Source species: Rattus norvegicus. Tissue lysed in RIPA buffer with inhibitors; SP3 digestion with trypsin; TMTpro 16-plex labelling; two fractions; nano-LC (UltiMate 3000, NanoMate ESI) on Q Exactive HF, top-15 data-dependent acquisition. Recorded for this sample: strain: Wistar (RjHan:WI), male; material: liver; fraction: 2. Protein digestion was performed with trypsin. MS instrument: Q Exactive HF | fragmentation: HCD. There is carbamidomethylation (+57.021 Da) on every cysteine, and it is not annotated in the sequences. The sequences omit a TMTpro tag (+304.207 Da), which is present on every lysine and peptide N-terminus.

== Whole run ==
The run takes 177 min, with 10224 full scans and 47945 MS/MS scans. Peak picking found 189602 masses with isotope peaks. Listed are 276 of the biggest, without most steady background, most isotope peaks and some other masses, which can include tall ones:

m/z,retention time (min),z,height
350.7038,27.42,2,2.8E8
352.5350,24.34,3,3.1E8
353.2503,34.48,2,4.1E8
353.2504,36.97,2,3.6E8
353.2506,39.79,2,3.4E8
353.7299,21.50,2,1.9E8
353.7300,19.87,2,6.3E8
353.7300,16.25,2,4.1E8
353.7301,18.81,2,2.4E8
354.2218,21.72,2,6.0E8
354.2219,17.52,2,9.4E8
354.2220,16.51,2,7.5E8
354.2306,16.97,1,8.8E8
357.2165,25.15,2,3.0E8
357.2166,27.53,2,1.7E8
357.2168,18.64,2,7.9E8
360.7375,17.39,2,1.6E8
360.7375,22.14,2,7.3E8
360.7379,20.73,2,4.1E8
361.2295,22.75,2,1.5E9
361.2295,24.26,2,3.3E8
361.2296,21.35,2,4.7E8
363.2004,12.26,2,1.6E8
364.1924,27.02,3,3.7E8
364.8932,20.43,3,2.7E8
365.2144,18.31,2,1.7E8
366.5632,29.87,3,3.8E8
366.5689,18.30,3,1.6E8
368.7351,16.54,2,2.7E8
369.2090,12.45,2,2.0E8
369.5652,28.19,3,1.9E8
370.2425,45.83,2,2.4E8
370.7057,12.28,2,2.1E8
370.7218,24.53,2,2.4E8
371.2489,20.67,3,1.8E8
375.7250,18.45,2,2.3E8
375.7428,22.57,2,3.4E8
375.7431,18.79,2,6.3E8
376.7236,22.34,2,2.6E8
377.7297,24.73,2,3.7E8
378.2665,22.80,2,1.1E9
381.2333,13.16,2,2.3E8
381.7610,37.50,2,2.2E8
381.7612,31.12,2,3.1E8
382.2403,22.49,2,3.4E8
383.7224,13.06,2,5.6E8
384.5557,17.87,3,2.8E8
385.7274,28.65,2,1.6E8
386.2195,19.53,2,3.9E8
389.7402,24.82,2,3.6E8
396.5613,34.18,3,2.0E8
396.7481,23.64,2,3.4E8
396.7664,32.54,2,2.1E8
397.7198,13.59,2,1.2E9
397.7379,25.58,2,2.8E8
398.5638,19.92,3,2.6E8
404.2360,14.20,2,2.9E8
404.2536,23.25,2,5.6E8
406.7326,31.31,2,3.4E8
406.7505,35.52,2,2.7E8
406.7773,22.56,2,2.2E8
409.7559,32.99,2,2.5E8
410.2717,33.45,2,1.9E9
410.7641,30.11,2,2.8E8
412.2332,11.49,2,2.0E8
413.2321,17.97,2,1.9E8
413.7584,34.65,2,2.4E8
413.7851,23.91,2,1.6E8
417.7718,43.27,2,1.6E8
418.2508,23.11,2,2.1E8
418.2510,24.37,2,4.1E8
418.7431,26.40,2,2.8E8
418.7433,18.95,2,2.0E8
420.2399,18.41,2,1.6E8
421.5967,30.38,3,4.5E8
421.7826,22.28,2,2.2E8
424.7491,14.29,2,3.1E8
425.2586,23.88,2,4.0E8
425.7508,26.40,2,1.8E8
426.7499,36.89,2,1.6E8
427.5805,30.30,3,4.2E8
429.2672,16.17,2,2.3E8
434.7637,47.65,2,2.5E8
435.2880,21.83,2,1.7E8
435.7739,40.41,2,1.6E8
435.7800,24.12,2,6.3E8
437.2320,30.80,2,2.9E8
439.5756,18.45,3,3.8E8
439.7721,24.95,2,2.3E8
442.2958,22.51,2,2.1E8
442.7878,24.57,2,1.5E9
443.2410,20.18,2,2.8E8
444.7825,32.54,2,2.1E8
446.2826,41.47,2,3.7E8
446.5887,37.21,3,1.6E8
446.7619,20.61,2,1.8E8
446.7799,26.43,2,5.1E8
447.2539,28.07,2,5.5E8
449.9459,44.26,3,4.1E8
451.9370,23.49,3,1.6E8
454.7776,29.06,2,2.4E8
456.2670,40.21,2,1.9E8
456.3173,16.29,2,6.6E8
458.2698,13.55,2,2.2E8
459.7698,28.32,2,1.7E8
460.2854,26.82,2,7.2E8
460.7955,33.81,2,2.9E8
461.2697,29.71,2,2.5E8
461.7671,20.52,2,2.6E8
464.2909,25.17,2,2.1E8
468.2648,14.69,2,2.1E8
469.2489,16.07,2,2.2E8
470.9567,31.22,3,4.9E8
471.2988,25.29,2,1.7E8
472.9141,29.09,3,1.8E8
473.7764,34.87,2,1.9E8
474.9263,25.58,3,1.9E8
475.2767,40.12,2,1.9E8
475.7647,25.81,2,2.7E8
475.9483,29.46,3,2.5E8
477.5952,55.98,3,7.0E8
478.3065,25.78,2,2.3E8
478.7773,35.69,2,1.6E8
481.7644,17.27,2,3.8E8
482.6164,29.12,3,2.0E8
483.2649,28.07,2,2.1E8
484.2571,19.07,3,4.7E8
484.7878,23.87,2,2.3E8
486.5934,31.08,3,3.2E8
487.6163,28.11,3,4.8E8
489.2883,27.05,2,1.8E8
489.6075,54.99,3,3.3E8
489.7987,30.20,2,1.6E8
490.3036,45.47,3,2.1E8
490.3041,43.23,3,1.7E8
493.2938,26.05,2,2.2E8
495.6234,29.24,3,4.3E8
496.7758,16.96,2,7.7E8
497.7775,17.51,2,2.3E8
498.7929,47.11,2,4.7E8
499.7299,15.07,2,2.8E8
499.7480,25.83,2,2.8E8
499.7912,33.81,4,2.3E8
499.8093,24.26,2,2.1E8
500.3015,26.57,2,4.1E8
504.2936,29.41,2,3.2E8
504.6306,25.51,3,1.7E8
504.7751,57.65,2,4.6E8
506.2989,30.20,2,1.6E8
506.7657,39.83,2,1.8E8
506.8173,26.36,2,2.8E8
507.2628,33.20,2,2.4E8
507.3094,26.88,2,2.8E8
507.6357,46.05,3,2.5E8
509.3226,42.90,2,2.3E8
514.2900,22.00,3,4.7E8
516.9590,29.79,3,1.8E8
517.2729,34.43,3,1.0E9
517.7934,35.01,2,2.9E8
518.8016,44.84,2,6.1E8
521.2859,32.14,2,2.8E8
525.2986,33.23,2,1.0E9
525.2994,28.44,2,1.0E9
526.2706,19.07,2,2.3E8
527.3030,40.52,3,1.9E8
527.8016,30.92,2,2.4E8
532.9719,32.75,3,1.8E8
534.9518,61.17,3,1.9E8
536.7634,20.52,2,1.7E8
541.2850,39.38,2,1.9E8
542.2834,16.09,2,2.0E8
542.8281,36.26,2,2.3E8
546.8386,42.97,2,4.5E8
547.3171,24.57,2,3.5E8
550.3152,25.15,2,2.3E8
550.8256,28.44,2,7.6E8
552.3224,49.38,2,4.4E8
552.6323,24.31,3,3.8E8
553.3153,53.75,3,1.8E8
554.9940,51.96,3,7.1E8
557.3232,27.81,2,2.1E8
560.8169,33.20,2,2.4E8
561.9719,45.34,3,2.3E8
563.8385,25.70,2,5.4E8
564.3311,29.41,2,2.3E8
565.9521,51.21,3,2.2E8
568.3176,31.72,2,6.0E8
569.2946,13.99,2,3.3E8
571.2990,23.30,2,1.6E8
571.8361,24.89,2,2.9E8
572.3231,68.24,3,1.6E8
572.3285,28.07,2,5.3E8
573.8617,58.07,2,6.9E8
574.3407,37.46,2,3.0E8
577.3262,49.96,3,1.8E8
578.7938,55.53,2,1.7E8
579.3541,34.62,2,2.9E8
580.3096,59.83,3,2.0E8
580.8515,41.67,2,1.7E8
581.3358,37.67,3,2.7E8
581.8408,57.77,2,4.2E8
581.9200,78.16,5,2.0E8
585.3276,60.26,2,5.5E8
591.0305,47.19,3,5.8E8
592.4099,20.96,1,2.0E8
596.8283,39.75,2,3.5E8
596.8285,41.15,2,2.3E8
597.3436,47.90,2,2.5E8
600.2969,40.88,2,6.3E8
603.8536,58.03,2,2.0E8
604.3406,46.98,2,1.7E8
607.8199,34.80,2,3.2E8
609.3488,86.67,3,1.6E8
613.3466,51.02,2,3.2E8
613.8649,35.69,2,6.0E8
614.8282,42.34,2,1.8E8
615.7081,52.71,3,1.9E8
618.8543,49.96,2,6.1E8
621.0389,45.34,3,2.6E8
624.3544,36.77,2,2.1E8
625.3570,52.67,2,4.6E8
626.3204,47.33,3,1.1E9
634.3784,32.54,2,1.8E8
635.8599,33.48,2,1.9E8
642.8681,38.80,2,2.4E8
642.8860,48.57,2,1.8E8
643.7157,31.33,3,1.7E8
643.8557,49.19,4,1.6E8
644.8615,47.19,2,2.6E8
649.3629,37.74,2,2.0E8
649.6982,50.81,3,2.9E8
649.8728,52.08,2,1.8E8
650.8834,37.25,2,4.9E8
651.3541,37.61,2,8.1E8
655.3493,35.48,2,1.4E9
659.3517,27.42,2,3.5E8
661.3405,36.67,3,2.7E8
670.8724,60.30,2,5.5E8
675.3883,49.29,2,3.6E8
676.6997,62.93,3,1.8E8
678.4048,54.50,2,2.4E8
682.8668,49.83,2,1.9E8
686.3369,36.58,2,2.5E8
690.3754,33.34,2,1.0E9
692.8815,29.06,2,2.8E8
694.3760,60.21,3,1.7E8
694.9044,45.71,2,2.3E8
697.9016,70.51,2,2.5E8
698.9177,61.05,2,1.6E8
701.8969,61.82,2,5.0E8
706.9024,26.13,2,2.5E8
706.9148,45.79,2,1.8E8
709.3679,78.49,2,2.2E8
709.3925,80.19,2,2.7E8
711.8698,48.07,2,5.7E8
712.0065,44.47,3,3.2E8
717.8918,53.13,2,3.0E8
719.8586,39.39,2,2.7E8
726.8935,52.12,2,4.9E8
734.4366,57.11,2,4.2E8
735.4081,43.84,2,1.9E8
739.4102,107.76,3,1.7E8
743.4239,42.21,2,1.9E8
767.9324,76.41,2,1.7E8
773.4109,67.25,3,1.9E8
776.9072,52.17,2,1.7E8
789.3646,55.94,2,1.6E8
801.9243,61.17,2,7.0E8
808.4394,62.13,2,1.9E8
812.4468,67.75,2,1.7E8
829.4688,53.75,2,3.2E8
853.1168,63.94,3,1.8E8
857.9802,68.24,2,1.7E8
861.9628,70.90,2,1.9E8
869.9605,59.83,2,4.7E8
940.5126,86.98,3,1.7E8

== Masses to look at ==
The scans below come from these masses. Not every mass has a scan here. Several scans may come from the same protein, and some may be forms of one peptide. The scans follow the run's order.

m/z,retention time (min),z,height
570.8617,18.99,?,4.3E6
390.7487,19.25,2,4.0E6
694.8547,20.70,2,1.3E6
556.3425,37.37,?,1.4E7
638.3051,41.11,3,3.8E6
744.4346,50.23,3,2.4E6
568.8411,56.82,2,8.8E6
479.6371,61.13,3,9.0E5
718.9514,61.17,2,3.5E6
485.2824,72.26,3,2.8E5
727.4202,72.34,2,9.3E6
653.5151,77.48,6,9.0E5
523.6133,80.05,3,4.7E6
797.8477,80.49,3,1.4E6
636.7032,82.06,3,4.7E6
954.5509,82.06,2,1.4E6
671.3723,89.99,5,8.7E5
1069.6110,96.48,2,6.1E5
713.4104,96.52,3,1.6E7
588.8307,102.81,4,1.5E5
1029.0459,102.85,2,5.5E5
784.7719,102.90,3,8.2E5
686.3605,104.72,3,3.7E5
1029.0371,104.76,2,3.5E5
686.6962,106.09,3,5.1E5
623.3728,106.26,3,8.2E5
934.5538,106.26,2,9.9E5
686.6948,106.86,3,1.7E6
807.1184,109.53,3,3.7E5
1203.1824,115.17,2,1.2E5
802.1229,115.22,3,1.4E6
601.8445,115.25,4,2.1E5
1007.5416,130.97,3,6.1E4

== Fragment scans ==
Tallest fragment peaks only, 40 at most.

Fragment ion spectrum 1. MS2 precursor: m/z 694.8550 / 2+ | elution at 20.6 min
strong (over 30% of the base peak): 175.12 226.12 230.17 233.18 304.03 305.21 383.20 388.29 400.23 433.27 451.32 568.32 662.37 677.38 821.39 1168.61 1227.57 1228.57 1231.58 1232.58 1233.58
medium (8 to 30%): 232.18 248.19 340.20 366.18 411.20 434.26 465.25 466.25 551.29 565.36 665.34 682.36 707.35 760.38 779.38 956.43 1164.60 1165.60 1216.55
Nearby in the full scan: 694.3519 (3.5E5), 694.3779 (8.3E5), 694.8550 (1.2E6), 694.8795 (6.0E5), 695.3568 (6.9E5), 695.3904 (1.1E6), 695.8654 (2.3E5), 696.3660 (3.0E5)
Rank 1: QCNNPAPQR (prob. 99%)
From: Complement component C8 beta chain (C8b, P55314)
Peak annotations:
| m/z | ion |
|---|---|
| 175.12 | y1 |
| 305.21 | intact tag |
| 383.20 | y3-NH3 |
| 400.23 | y3 |
| 433.27 | b1 |
| 551.29 | y5-NH3 |
| 568.32 | y5 |
| 665.34 | y6-NH3 |
| 682.36 | y6 |
| 707.35 | b3 |
| 779.38 | y7-NH3 |
| 821.39 | b4 |
| 956.43 | y8 |

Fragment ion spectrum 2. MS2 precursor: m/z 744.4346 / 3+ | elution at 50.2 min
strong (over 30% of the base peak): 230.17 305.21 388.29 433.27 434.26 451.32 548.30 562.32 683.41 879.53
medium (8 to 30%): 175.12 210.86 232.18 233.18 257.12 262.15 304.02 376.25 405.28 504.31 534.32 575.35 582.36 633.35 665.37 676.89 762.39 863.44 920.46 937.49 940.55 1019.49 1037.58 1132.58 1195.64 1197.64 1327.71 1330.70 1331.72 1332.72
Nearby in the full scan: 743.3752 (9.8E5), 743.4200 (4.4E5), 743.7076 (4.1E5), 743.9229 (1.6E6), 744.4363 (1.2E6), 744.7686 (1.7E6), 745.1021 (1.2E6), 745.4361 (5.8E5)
Rank 1: QEAETGKPVTMK (prob. 99%)
From: Cytochrome P450 3A2 (Cyp3a2, P05183) (or a close relative)
Peak annotations:
| m/z | ion |
|---|---|
| 305.21 | intact tag |
| 405.28 | a1 |
| 433.27 | b1 |
| 451.32 | y1 |
| 534.32 | a2 |
| 562.32 | b2 |
| 582.36 | y2 |
| 633.35 | b3 |
| 676.89 | b7++ |
| 683.41 | y3 |
| 762.39 | b4 |
| 863.44 | b5 |
| 879.53 | y5 |
| 920.46 | b6 |

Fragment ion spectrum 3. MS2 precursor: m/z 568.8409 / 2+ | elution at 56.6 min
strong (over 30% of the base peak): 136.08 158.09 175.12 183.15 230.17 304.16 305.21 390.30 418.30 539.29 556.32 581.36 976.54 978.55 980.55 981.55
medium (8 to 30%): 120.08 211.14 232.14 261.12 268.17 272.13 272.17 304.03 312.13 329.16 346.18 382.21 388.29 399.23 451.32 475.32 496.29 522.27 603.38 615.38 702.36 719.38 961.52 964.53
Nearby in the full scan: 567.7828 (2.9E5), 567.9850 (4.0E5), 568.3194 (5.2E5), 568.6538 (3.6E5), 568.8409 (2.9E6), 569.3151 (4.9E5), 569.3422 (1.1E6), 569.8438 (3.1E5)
Rank 1: LYPIGNR (prob. 98%)
From: Cytochrome P450 3A2 (Cyp3a2, P05183) (or a close relative)
Peak annotations:
| m/z | ion |
|---|---|
| 136.08 | imm(Y) |
| 158.09 | y1-NH3 |
| 175.12 | y1 |
| 183.15 | PI-CO internal |
| 211.14 | PI internal |
| 261.12 | YP internal |
| 268.17 | PIG internal |
| 272.13 | y2-NH3 |
| 305.21 | intact tag |
| 329.16 | y3-NH3 |
| 346.18 | y3 |
| 382.21 | PIGN internal |
| 390.30 | a1 |
| 418.30 | b1 |
| 539.29 | y5-NH3 |
| 556.32 | y5 |
| 581.36 | b2 |
| 702.36 | y6-NH3 |
| 719.38 | y6 |

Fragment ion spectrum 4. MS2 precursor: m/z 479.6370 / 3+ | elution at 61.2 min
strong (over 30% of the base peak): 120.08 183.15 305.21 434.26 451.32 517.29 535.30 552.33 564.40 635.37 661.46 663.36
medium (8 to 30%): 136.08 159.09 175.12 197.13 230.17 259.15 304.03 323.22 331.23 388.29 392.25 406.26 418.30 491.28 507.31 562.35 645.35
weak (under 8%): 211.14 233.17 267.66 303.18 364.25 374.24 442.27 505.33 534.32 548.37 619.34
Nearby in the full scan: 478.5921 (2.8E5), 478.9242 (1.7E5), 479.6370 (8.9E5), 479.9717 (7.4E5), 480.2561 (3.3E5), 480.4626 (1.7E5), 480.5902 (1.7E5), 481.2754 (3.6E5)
Rank 1: ETQIPLK (prob. 98%)
From: Cytochrome P450 3A2 (Cyp3a2, P05183) (or a close relative)
Peak annotations:
| m/z | ion |
|---|---|
| 183.15 | IP-CO internal |
| 211.14 | IP internal |
| 305.21 | intact tag |
| 331.23 | y3++ |
| 406.26 | a1 |
| 434.26 | b1 |
| 451.32 | y1 |
| 507.31 | a2 |
| 517.29 | b2-H2O |
| 535.30 | b2 |
| 564.40 | y2 |
| 635.37 | a3 |
| 645.35 | b3-H2O |
| 661.46 | y3 |
| 663.36 | b3 |

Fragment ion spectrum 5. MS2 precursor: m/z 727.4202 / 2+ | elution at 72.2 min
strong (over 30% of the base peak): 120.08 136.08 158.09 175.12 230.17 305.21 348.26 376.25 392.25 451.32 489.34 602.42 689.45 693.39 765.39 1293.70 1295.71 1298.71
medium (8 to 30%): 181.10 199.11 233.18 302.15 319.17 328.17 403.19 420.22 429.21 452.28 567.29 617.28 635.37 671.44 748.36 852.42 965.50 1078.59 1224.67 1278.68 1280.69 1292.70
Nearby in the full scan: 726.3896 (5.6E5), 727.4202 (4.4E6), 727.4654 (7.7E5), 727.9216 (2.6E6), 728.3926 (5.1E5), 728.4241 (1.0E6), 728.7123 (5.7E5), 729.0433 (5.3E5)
Rank 1: ALLSPTFTSGR (prob. 99%)
From: Cytochrome P450 3A2 (Cyp3a2, P05183) (or a close relative)
Peak annotations:
| m/z | ion |
|---|---|
| 120.08 | imm(F) |
| 158.09 | y1-NH3 |
| 175.12 | y1 |
| 181.10 | PT-H2O internal |
| 199.11 | PT internal |
| 302.15 | y3-NH3 |
| 305.21 | intact tag |
| 319.17 | y3 |
| 348.26 | a1 |
| 376.25 | b1 |
| 403.19 | y4-NH3 |
| 420.22 | y4 |
| 489.34 | b2 |
| 567.29 | y5 |
| 602.42 | b3 |
| 671.44 | b4-H2O |
| 689.45 | b4 |
| 748.36 | y7-NH3 |
| 765.39 | y7 |
| 852.42 | y8 |
| 965.50 | y9 |
| 1078.59 | y10 |

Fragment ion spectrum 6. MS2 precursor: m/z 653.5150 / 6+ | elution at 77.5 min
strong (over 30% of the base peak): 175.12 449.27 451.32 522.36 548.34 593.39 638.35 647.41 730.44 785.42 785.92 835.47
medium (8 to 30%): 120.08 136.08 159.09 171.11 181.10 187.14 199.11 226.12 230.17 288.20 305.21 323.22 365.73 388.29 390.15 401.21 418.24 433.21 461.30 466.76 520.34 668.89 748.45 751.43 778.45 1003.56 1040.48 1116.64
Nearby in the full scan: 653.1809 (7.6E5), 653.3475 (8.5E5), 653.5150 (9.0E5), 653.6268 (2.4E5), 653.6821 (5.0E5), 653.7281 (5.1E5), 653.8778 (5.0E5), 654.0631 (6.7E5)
Rank 1: GSVVTIPTYALHHDPQHWPKPEEFHPER with an M+3 precursor (prob. 90%)
From: Cytochrome P450 3A2 (Cyp3a2, P05183)
Peak annotations:
| m/z | ion |
|---|---|
| 120.08 | imm(F) |
| 136.08 | imm(Y) |
| 159.09 | imm(W) |
| 171.11 | PT-CO internal |
| 175.12 | y1 |
| 181.10 | PT-H2O internal |
| 199.11 | PT internal |
| 226.12 | PQ internal |
| 305.21 | intact tag |
| 390.15 | HHD internal |
| 401.21 | y3 |
| 433.21 | PTYA internal |
| 449.27 | b2 |
| 520.34 | a3 |
| 548.34 | b3 |
| 647.41 | b4 |
| 730.44 | b5-H2O |
| 748.45 | b5 |
| 785.42 | y10++ |
| 785.92 | y10++ iso1 |
| 1040.48 | y8 |

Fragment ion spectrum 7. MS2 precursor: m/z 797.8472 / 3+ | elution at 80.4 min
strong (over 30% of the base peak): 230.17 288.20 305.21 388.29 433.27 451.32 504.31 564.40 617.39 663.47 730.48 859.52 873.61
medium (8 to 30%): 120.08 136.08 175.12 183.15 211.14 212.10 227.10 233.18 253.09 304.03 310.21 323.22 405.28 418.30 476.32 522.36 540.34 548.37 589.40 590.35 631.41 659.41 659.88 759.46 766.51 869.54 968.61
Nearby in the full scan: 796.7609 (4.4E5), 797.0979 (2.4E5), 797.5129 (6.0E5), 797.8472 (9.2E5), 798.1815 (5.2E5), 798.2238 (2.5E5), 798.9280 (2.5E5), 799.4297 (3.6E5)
Rank 1: QAILEPEKPIVLK with an M+1 precursor (prob. 99%)
From: Cytochrome P450 3A2 (Cyp3a2, P05183)
Peak annotations:
| m/z | ion |
|---|---|
| 183.15 | PI-CO internal |
| 211.14 | PI internal |
| 227.10 | EP internal |
| 305.21 | intact tag |
| 310.21 | PIV internal |
| 405.28 | a1 |
| 433.27 | b1 |
| 451.32 | y1 |
| 476.32 | a2 |
| 504.31 | b2 |
| 564.40 | y2 |
| 589.40 | a3 |
| 617.39 | b3 |
| 659.41 | PEK internal |
| 663.47 | y3 |
| 730.48 | b4 |
| 759.46 | b8++ |
| 766.51 | y8++ |
| 859.52 | b5 |
| 869.54 | PEKPI internal |
| 873.61 | y5 |
| 968.61 | PEKPIV internal |

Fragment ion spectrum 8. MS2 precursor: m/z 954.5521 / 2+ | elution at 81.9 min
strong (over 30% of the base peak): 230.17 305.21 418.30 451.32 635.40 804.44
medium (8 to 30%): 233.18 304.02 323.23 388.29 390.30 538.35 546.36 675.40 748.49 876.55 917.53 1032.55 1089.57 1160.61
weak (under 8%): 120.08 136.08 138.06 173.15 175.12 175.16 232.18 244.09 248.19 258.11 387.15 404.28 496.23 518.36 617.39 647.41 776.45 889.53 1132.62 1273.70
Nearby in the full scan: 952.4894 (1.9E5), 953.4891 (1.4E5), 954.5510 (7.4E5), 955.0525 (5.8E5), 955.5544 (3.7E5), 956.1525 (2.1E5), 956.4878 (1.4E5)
Rank 1: LQEEIDGALPSK (prob. 99%)
From: Cytochrome P450 3A2 (Cyp3a2, P05183)
Peak annotations:
| m/z | ion |
|---|---|
| 244.09 | DGA internal |
| 258.11 | QE internal |
| 305.21 | intact tag |
| 387.15 | QEE internal |
| 390.30 | a1 |
| 418.30 | b1 |
| 451.32 | y1 |
| 518.36 | a2 |
| 538.35 | y2 |
| 546.36 | b2 |
| 617.39 | y3-H2O |
| 635.40 | y3 |
| 647.41 | a3 |
| 675.40 | b3 |
| 748.49 | y4 |
| 776.45 | a4 |
| 804.44 | b4 |
| 876.55 | y6 |
| 889.53 | a5 |
| 917.53 | b5 |
| 1032.55 | b6 |
| 1089.57 | b7 |
| 1132.62 | a8 |
| 1160.61 | b8 |
| 1273.70 | b9 |

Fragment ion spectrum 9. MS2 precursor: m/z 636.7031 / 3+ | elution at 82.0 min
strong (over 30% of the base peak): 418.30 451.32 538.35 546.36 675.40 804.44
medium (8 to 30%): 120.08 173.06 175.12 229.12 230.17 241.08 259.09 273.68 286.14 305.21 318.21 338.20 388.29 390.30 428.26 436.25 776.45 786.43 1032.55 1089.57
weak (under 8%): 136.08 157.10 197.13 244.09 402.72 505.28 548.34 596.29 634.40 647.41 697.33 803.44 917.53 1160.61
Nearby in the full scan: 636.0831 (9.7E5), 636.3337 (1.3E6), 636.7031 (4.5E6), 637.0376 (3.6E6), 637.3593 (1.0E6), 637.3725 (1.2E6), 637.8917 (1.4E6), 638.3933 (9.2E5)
Same neutral mass as scan 8, at another charge and at about the same time. Recurring here: scan 8's b3, b4, b5, b6, b7, b8, y1 and y2.
Rank 1: LQEEIDGALPSK (prob. 99%)
From: Cytochrome P450 3A2 (Cyp3a2, P05183)
Peak annotations:
| m/z | ion |
|---|---|
| 173.06 | DG internal |
| 229.12 | ID internal |
| 241.08 | EE-H2O internal |
| 244.09 | DGA internal |
| 259.09 | EE internal |
| 286.14 | IDG internal |
| 305.21 | intact tag |
| 318.21 | y3++ |
| 390.30 | a1 |
| 418.30 | b1 |
| 451.32 | y1 |
| 538.35 | y2 |
| 546.36 | b2 |
| 647.41 | a3 |
| 675.40 | b3 |
| 776.45 | a4 |
| 786.43 | b4-H2O |
| 804.44 | b4 |
| 917.53 | b5 |
| 1032.55 | b6 |
| 1089.57 | b7 |
| 1160.61 | b8 |

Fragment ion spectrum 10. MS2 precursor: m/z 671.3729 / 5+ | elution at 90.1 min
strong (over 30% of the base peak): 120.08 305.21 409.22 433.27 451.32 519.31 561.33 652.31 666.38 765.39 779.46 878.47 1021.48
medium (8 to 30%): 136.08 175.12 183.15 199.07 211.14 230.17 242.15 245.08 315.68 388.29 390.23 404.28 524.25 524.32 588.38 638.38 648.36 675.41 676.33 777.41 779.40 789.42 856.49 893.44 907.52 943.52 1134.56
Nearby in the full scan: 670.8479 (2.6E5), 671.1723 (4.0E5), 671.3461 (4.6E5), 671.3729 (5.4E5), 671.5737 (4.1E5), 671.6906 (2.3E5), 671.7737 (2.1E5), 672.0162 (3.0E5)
Rank 1: VDFLQLMLNAHNNSKDEVSHK with an M+1 precursor (prob. 90%)
From: Cytochrome P450 3A2 (Cyp3a2, P05183)
Peak annotations:
| m/z | ion |
|---|---|
| 120.08 | imm(F) |
| 242.15 | LQ internal |
| 245.08 | DE internal |
| 305.21 | intact tag |
| 404.28 | b1 |
| 451.32 | y1 |
| 519.31 | b2 |
| 588.38 | y2 |
| 638.38 | a3 |
| 666.38 | b3 |
| 675.41 | y3 |
| 779.46 | b4 |
| 907.52 | b5 |

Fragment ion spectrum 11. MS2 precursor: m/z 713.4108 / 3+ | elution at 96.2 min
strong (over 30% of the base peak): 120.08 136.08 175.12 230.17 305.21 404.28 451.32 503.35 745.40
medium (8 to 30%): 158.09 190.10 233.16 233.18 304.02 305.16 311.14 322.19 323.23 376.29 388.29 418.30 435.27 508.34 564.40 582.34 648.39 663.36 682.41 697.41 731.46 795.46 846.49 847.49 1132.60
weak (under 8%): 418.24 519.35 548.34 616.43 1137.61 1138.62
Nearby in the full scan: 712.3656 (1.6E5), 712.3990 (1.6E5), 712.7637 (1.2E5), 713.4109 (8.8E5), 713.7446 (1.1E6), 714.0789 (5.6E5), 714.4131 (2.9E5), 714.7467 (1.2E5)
Rank 1: VVLDDKDYFLFR (prob. 99%)
From: 10 kDa heat shock protein, mitochondrial (Hspe1, P26772)
Peak annotations:
| m/z | ion |
|---|---|
| 120.08 | imm(F) |
| 136.08 | imm(Y) |
| 158.09 | y1-NH3 |
| 175.12 | y1 |
| 305.16 | y2-NH3 |
| 305.21 | intact tag |
| 311.14 | YF internal |
| 322.19 | y2 |
| 376.29 | a1 |
| 404.28 | b1 |
| 418.24 | y3-NH3 |
| 435.27 | y3 |
| 503.35 | b2 |
| 548.34 | DK internal |
| 582.34 | y4 |
| 616.43 | b3 |
| 663.36 | DDK internal |
| 697.41 | b7++ |
| 731.46 | b4 |
| 745.40 | y5 |
| 846.49 | b5 |
| 847.49 | b5 iso1 |

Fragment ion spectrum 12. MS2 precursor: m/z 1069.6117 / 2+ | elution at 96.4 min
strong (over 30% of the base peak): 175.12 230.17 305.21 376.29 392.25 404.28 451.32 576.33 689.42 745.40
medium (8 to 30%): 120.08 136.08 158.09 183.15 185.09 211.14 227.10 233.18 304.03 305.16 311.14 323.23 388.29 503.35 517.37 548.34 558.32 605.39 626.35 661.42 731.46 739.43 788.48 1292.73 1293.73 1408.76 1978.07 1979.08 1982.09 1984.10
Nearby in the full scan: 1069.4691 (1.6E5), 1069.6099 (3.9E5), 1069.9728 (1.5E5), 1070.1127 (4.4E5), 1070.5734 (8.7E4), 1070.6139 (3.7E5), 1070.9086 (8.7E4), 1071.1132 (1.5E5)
The same neutral mass as scan 11, at another charge and at about the same time. Recurring here: that scan's b1, b2, b4, y1 and y5.
Rank 1: VVLDDKDYFLFR (prob. 99%)
From: 10 kDa heat shock protein, mitochondrial (Hspe1, P26772)
Peak annotations:
| m/z | ion |
|---|---|
| 120.08 | imm(F) |
| 136.08 | imm(Y) |
| 158.09 | y1-NH3 |
| 175.12 | y1 |
| 305.16 | y2-NH3 |
| 305.21 | intact tag |
| 311.14 | YF internal |
| 376.29 | a1 |
| 404.28 | b1 |
| 503.35 | b2 |
| 548.34 | DK internal |
| 731.46 | b4 |
| 745.40 | y5 |
| 1292.73 | y7 |
| 1293.73 | y7 iso1 |

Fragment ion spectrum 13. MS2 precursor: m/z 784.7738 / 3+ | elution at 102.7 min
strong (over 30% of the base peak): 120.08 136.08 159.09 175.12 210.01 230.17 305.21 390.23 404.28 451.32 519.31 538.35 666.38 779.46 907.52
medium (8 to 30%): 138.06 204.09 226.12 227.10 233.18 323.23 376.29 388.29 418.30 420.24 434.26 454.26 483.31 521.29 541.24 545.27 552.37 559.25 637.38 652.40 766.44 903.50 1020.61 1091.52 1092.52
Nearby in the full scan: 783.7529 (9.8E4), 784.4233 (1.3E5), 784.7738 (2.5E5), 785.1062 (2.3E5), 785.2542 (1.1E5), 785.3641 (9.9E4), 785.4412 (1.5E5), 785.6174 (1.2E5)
Rank 1: VDFLQLMLNAHNNSK (prob. 99%)
From: Cytochrome P450 3A2 (Cyp3a2, P05183)
Peak annotations:
| m/z | ion |
|---|---|
| 120.08 | imm(F) |
| 305.21 | intact tag |
| 376.29 | a1 |
| 404.28 | b1 |
| 451.32 | y1 |
| 519.31 | b2 |
| 538.35 | y2 |
| 652.40 | y3 |
| 666.38 | b3 |
| 766.44 | y4 |
| 779.46 | b4 |
| 903.50 | y5 |
| 907.52 | b5 |
| 1020.61 | b6 |

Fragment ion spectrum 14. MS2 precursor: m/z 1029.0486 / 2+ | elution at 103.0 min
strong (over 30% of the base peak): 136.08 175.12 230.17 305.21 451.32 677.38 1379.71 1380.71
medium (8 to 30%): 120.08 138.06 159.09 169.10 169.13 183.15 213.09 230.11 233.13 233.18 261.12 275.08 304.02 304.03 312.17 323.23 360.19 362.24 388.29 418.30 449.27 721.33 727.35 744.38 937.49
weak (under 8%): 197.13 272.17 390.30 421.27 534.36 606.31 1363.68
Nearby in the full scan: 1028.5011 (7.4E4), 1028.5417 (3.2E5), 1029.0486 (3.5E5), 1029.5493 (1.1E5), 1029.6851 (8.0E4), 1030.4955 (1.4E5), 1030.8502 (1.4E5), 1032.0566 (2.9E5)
Rank 1: GSIDPYVYLPFGNGPR with an M+1 precursor (prob. 90%)
From: Cytochrome P450 3A2 (Cyp3a2, P05183) (or a close relative)
Peak annotations:
| m/z | ion |
|---|---|
| 120.08 | imm(F) |
| 136.08 | imm(Y) |
| 175.12 | y1 |
| 272.17 | y2 |
| 305.21 | intact tag |
| 312.17 | y3-NH3 |
| 360.19 | PYV internal |
| 362.24 | b1 |
| 421.27 | a2 |
| 449.27 | b2 |
| 534.36 | a3 |
| 677.38 | b4 |
| 727.35 | y7-NH3 |
| 744.38 | y7 |
| 937.49 | b6 |
| 1379.71 | y12 |
| 1380.71 | y12 iso1 |

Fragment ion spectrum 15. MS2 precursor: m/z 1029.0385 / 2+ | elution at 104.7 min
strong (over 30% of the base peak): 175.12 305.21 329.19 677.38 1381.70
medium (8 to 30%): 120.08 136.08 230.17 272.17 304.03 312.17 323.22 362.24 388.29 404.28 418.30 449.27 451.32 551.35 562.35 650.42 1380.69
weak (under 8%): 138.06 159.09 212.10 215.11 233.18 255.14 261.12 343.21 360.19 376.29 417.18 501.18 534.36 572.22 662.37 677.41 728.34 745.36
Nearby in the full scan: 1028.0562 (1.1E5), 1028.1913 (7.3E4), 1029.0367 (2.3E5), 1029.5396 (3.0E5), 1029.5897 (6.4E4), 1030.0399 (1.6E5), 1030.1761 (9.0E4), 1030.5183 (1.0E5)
Rank 1: GSIDPYVYLPFGN[Deamidated]GPR (prob. 99%)
From: Cytochrome P450 3A2 (Cyp3a2, P05183) (or a close relative)
Peak annotations:
| m/z | ion |
|---|---|
| 120.08 | imm(F) |
| 136.08 | imm(Y) |
| 175.12 | y1 |
| 255.14 | y2-NH3 |
| 261.12 | PY internal |
| 272.17 | y2 |
| 305.21 | intact tag |
| 312.17 | y3-NH3 |
| 329.19 | y3 |
| 360.19 | PYV internal |
| 362.24 | b1 |
| 417.18 | PFGN[Deamidated] internal |
| 449.27 | b2 |
| 534.36 | a3 |
| 562.35 | b3 |
| 677.38 | b4 |
| 728.34 | y7-NH3 |
| 745.36 | y7 |
| 1380.69 | y12 |

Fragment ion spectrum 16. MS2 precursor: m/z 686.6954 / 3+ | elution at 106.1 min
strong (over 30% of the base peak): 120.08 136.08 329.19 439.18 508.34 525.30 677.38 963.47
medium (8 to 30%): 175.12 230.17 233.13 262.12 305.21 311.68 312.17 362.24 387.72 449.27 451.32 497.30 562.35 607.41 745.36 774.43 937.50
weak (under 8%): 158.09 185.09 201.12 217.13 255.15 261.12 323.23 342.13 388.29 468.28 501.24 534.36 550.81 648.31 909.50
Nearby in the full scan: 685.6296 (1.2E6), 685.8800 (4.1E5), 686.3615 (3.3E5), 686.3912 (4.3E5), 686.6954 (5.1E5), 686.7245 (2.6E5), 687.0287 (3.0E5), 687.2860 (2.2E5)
Rank 1: GSIDPYVYLPFGN[Deamidated]GPR with an M+1 precursor (prob. 90%)
From: Cytochrome P450 3A2 (Cyp3a2, P05183) (or a close relative)
Peak annotations:
| m/z | ion |
|---|---|
| 120.08 | imm(F) |
| 136.08 | imm(Y) |
| 158.09 | y1-NH3 |
| 175.12 | y1 |
| 201.12 | SI internal |
| 233.13 | PY-CO internal |
| 255.15 | y2-NH3 |
| 261.12 | PY internal |
| 305.21 | intact tag |
| 312.17 | y3-NH3 |
| 329.19 | y3 |
| 362.24 | b1 |
| 449.27 | b2 |
| 501.24 | y5 |
| 534.36 | a3 |
| 562.35 | b3 |
| 648.31 | y6 |
| 677.38 | b4 |
| 745.36 | y7 |
| 774.43 | b5 |
| 909.50 | a6 |
| 937.50 | b6 |

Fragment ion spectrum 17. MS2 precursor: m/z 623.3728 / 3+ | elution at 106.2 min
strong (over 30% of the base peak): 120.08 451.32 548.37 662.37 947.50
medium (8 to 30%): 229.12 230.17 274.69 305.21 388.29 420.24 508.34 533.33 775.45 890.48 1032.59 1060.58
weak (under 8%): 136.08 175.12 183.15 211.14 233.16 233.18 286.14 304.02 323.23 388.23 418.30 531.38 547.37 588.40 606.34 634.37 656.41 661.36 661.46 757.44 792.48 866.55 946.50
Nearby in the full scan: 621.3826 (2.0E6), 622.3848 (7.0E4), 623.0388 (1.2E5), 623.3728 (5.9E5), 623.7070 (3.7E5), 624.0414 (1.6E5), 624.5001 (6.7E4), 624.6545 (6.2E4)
Rank 1: DIELDGLFIPK (prob. 99%)
From: Cytochrome P450 3A2 (Cyp3a2, P05183)
Peak annotations:
| m/z | ion |
|---|---|
| 120.08 | imm(F) |
| 183.15 | IP-CO internal |
| 211.14 | IP internal |
| 229.12 | LD internal |
| 274.69 | y2++ |
| 286.14 | LDG internal |
| 305.21 | intact tag |
| 420.24 | b1 |
| 451.32 | y1 |
| 533.33 | b2 |
| 548.37 | y2 |
| 634.37 | a3 |
| 661.46 | y3 |
| 662.37 | b3 |
| 757.44 | b4-H2O |
| 775.45 | b4 |
| 890.48 | b5 |
| 947.50 | b6 |
| 1032.59 | a7 |
| 1060.58 | b7 |

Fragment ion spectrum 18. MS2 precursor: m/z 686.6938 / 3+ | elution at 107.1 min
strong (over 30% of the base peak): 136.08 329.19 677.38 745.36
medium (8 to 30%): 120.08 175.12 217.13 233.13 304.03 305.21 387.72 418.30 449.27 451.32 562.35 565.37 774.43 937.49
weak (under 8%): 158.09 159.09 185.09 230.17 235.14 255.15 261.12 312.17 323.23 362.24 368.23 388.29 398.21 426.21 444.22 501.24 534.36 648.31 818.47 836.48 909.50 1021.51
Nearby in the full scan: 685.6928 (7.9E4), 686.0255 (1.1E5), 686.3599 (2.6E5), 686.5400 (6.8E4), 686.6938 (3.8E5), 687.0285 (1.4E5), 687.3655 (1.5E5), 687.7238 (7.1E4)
Rank 1: GSIDPYVYLPFGN[Deamidated]GPR with an M+1 precursor (prob. 90%)
From: Cytochrome P450 3A2 (Cyp3a2, P05183) (or a close relative)
Peak annotations:
| m/z | ion |
|---|---|
| 120.08 | imm(F) |
| 136.08 | imm(Y) |
| 158.09 | y1-NH3 |
| 175.12 | y1 |
| 233.13 | PY-CO internal |
| 255.15 | y2-NH3 |
| 261.12 | PY internal |
| 305.21 | intact tag |
| 312.17 | y3-NH3 |
| 329.19 | y3 |
| 362.24 | b1 |
| 426.21 | y4-H2O |
| 444.22 | y4 |
| 449.27 | b2 |
| 501.24 | y5 |
| 534.36 | a3 |
| 562.35 | b3 |
| 648.31 | y6 |
| 677.38 | b4 |
| 745.36 | y7 |
| 774.43 | b5 |
| 909.50 | a6 |
| 937.49 | b6 |
| 1021.51 | y9 |

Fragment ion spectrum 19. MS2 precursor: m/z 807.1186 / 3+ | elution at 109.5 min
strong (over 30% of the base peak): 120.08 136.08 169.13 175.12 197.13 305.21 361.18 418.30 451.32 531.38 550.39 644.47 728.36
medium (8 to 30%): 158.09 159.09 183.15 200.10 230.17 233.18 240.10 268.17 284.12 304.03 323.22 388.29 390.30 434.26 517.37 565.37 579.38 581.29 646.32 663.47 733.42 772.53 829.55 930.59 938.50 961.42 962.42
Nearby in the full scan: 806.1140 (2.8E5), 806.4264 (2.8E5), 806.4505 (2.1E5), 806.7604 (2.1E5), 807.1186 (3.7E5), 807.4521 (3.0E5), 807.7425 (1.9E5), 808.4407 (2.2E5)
Rank 1: EM[Oxidation]FPIIEQYGDILVK (prob. 99%)
From: Cytochrome P450 3A2 (Cyp3a2, P05183) (or a close relative)
Peak annotations:
| m/z | ion |
|---|---|
| 120.08 | imm(F) |
| 136.08 | imm(Y) |
| 305.21 | intact tag |
| 434.26 | b1 |
| 451.32 | y1 |
| 550.39 | y2 |
| 581.29 | b2 |
| 663.47 | y3 |
| 728.36 | b3 |
| 930.59 | y6-H2O |
| 938.50 | b5 |
Likely co-fragmented peptide: ILLQGTPVAQMAEDAVDGER [z=3] - y1 175.12, y3 361.18, b2 531.38, b3 644.47, y6 646.32, b4 772.53, b5 829.55, y9 961.42

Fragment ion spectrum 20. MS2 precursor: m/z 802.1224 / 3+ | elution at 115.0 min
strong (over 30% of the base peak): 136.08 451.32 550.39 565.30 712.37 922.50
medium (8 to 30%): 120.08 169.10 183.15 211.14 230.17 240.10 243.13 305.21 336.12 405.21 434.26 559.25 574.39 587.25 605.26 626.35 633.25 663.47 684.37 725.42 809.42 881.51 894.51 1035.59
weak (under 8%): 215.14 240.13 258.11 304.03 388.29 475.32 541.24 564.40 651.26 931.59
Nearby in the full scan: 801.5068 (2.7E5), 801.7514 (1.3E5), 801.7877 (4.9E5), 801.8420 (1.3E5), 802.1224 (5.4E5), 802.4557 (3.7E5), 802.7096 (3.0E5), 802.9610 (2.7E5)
Rank 1: EMFPIIEQYGDILVK with an M+1 precursor (prob. 99%)
From: Cytochrome P450 3A2 (Cyp3a2, P05183) (or a close relative)
Peak annotations:
| m/z | ion |
|---|---|
| 120.08 | imm(F) |
| 136.08 | imm(Y) |
| 183.15 | PI-CO internal |
| 211.14 | PI internal |
| 215.14 | IE-CO internal |
| 240.10 | EQ-H2O internal |
| 243.13 | IE internal |
| 258.11 | EQ internal |
| 305.21 | intact tag |
| 336.12 | YGD internal |
| 434.26 | b1 |
| 451.32 | y1 |
| 550.39 | y2 |
| 565.30 | b2 |
| 663.47 | y3 |
| 684.37 | a3 |
| 712.37 | b3 |
| 809.42 | b4 |
| 894.51 | a5 |
| 922.50 | b5 |
| 1035.59 | b6 |

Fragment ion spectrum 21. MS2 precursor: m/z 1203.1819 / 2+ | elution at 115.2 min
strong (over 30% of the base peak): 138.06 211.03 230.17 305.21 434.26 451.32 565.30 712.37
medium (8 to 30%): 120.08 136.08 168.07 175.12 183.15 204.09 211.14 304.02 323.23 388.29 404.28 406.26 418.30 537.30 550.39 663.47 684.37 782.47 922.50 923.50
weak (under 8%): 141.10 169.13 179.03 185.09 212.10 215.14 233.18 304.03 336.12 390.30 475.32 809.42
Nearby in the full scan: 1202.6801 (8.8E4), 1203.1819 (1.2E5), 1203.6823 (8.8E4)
Rank 1: EMFPIIEQYGDILVK with an M+2 precursor (prob. 99%)
From: Cytochrome P450 3A2 (Cyp3a2, P05183) (or a close relative)
Peak annotations:
| m/z | ion |
|---|---|
| 120.08 | imm(F) |
| 136.08 | imm(Y) |
| 183.15 | PI-CO internal |
| 211.14 | PI internal |
| 305.21 | intact tag |
| 336.12 | YGD internal |
| 406.26 | a1 |
| 434.26 | b1 |
| 451.32 | y1 |
| 537.30 | a2 |
| 550.39 | y2 |
| 565.30 | b2 |
| 663.47 | y3 |
| 684.37 | a3 |
| 712.37 | b3 |
| 809.42 | b4 |
| 922.50 | b5 |
| 923.50 | b5 iso1 |

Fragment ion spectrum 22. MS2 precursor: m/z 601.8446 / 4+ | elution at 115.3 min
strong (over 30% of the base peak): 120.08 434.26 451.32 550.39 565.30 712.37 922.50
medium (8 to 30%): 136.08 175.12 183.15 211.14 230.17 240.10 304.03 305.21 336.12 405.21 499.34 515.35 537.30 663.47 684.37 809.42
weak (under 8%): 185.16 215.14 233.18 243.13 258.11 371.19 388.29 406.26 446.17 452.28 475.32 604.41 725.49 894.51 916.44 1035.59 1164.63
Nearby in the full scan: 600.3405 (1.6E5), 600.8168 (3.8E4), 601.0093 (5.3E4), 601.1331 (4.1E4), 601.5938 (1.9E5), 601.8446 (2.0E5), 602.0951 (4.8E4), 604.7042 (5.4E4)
Rank 1: EMFPIIEQYGDILVK with an M+1 precursor (prob. 99%)
From: Cytochrome P450 3A2 (Cyp3a2, P05183) (or a close relative)
Peak annotations:
| m/z | ion |
|---|---|
| 120.08 | imm(F) |
| 136.08 | imm(Y) |
| 183.15 | PI-CO internal |
| 211.14 | PI internal |
| 215.14 | IE-CO internal |
| 240.10 | EQ-H2O internal |
| 243.13 | IE internal |
| 258.11 | EQ internal |
| 305.21 | intact tag |
| 336.12 | YGD internal |
| 371.19 | IEQ internal |
| 406.26 | a1 |
| 434.26 | b1 |
| 451.32 | y1 |
| 537.30 | a2 |
| 550.39 | y2 |
| 565.30 | b2 |
| 663.47 | y3 |
| 684.37 | a3 |
| 712.37 | b3 |
| 809.42 | b4 |
| 894.51 | a5 |
| 922.50 | b5 |
| 1035.59 | b6 |
| 1164.63 | b7 |

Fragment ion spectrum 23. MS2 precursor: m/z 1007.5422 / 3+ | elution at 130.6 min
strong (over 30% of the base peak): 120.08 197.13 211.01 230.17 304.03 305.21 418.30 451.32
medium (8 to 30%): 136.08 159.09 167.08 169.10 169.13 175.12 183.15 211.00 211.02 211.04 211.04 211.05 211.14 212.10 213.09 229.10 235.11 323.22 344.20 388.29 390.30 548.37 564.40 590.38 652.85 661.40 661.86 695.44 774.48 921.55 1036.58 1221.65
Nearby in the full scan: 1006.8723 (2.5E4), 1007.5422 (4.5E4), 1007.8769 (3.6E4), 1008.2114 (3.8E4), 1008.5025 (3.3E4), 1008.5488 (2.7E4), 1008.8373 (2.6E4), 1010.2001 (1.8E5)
Rank 1: IWGLFDGQTPVFAIMDTEMIK (prob. 90%)
From: Cytochrome P450 3A2 (Cyp3a2, P05183)
Peak annotations:
| m/z | ion |
|---|---|
| 120.08 | imm(F) |
| 159.09 | imm(W) |
| 305.21 | intact tag |
| 344.20 | PVF internal |
| 390.30 | a1 |
| 418.30 | b1 |
| 451.32 | y1 |
| 564.40 | y2 |
| 661.40 | b3 |
| 695.44 | y3 |
| 774.48 | b4 |
| 921.55 | b5 |
| 1036.58 | b6 |
| 1221.65 | b8 |

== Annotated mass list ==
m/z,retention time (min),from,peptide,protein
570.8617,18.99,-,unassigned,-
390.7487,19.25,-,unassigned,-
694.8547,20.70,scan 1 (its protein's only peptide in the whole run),QCNNPAPQR,C8b (rests on one peptide)
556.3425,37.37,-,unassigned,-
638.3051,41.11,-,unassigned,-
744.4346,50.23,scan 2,QEAETGKPVTMK,Cyp3a2 (or a close relative)
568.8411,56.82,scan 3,LYPIGNR,Cyp3a2 (or a close relative)
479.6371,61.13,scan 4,ETQIPLK,Cyp3a2 (or a close relative)
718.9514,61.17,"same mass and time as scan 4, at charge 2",ETQIPLK,Cyp3a2 (or a close relative)
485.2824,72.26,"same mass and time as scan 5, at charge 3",ALLSPTFTSGR,Cyp3a2 (or a close relative)
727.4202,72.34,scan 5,ALLSPTFTSGR,Cyp3a2 (or a close relative)
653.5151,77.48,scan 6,GSVVTIPTYALHHDPQHWPKPEEFHPER with an M+3 precursor,Cyp3a2
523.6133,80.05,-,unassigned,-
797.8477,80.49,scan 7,QAILEPEKPIVLK with an M+1 precursor,Cyp3a2
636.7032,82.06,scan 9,LQEEIDGALPSK,Cyp3a2
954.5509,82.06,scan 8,LQEEIDGALPSK,Cyp3a2
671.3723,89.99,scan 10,VDFLQLMLNAHNNSKDEVSHK with an M+1 precursor,Cyp3a2
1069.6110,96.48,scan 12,VVLDDKDYFLFR,Hspe1
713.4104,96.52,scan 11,VVLDDKDYFLFR,Hspe1
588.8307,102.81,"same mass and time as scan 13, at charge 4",VDFLQLMLNAHNNSK,Cyp3a2
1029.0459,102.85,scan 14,GSIDPYVYLPFGNGPR with an M+1 precursor,Cyp3a2 (or a close relative)
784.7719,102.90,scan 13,VDFLQLMLNAHNNSK,Cyp3a2
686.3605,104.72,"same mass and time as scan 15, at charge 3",GSIDPYVYLPFGN[Deamidated]GPR,Cyp3a2 (or a close relative)
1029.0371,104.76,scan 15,GSIDPYVYLPFGN[Deamidated]GPR,Cyp3a2 (or a close relative)
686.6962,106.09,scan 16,GSIDPYVYLPFGN[Deamidated]GPR with an M+1 precursor,Cyp3a2 (or a close relative)
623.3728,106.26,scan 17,DIELDGLFIPK,Cyp3a2
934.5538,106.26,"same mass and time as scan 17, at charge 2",DIELDGLFIPK,Cyp3a2
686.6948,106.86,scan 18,GSIDPYVYLPFGN[Deamidated]GPR with an M+1 precursor,Cyp3a2 (or a close relative)
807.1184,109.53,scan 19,EM[Oxidation]FPIIEQYGDILVK,Cyp3a2 (or a close relative)
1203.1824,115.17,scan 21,EMFPIIEQYGDILVK with an M+2 precursor,Cyp3a2 (or a close relative)
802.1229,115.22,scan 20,EMFPIIEQYGDILVK with an M+1 precursor,Cyp3a2 (or a close relative)
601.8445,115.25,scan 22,EMFPIIEQYGDILVK with an M+1 precursor,Cyp3a2 (or a close relative)
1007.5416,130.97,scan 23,IWGLFDGQTPVFAIMDTEMIK,Cyp3a2

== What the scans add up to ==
- Scans 2, 3, 4, 5, 6, 7, 8, 9, 10, 13, 14, 15, 16, 17, 18, 19, 20, 21, 22 and 23: 13 peptides of Cytochrome P450 3A2 (Cyp3a2, P05183). These scans cover residues 71-91, 131-141, 144-158, 162-173, 269-289, 332-343, 367-373, 381-419, 426-441, 471-477 and 481-493 of its 504 residues. 6 of the peptides could also come from a close relative.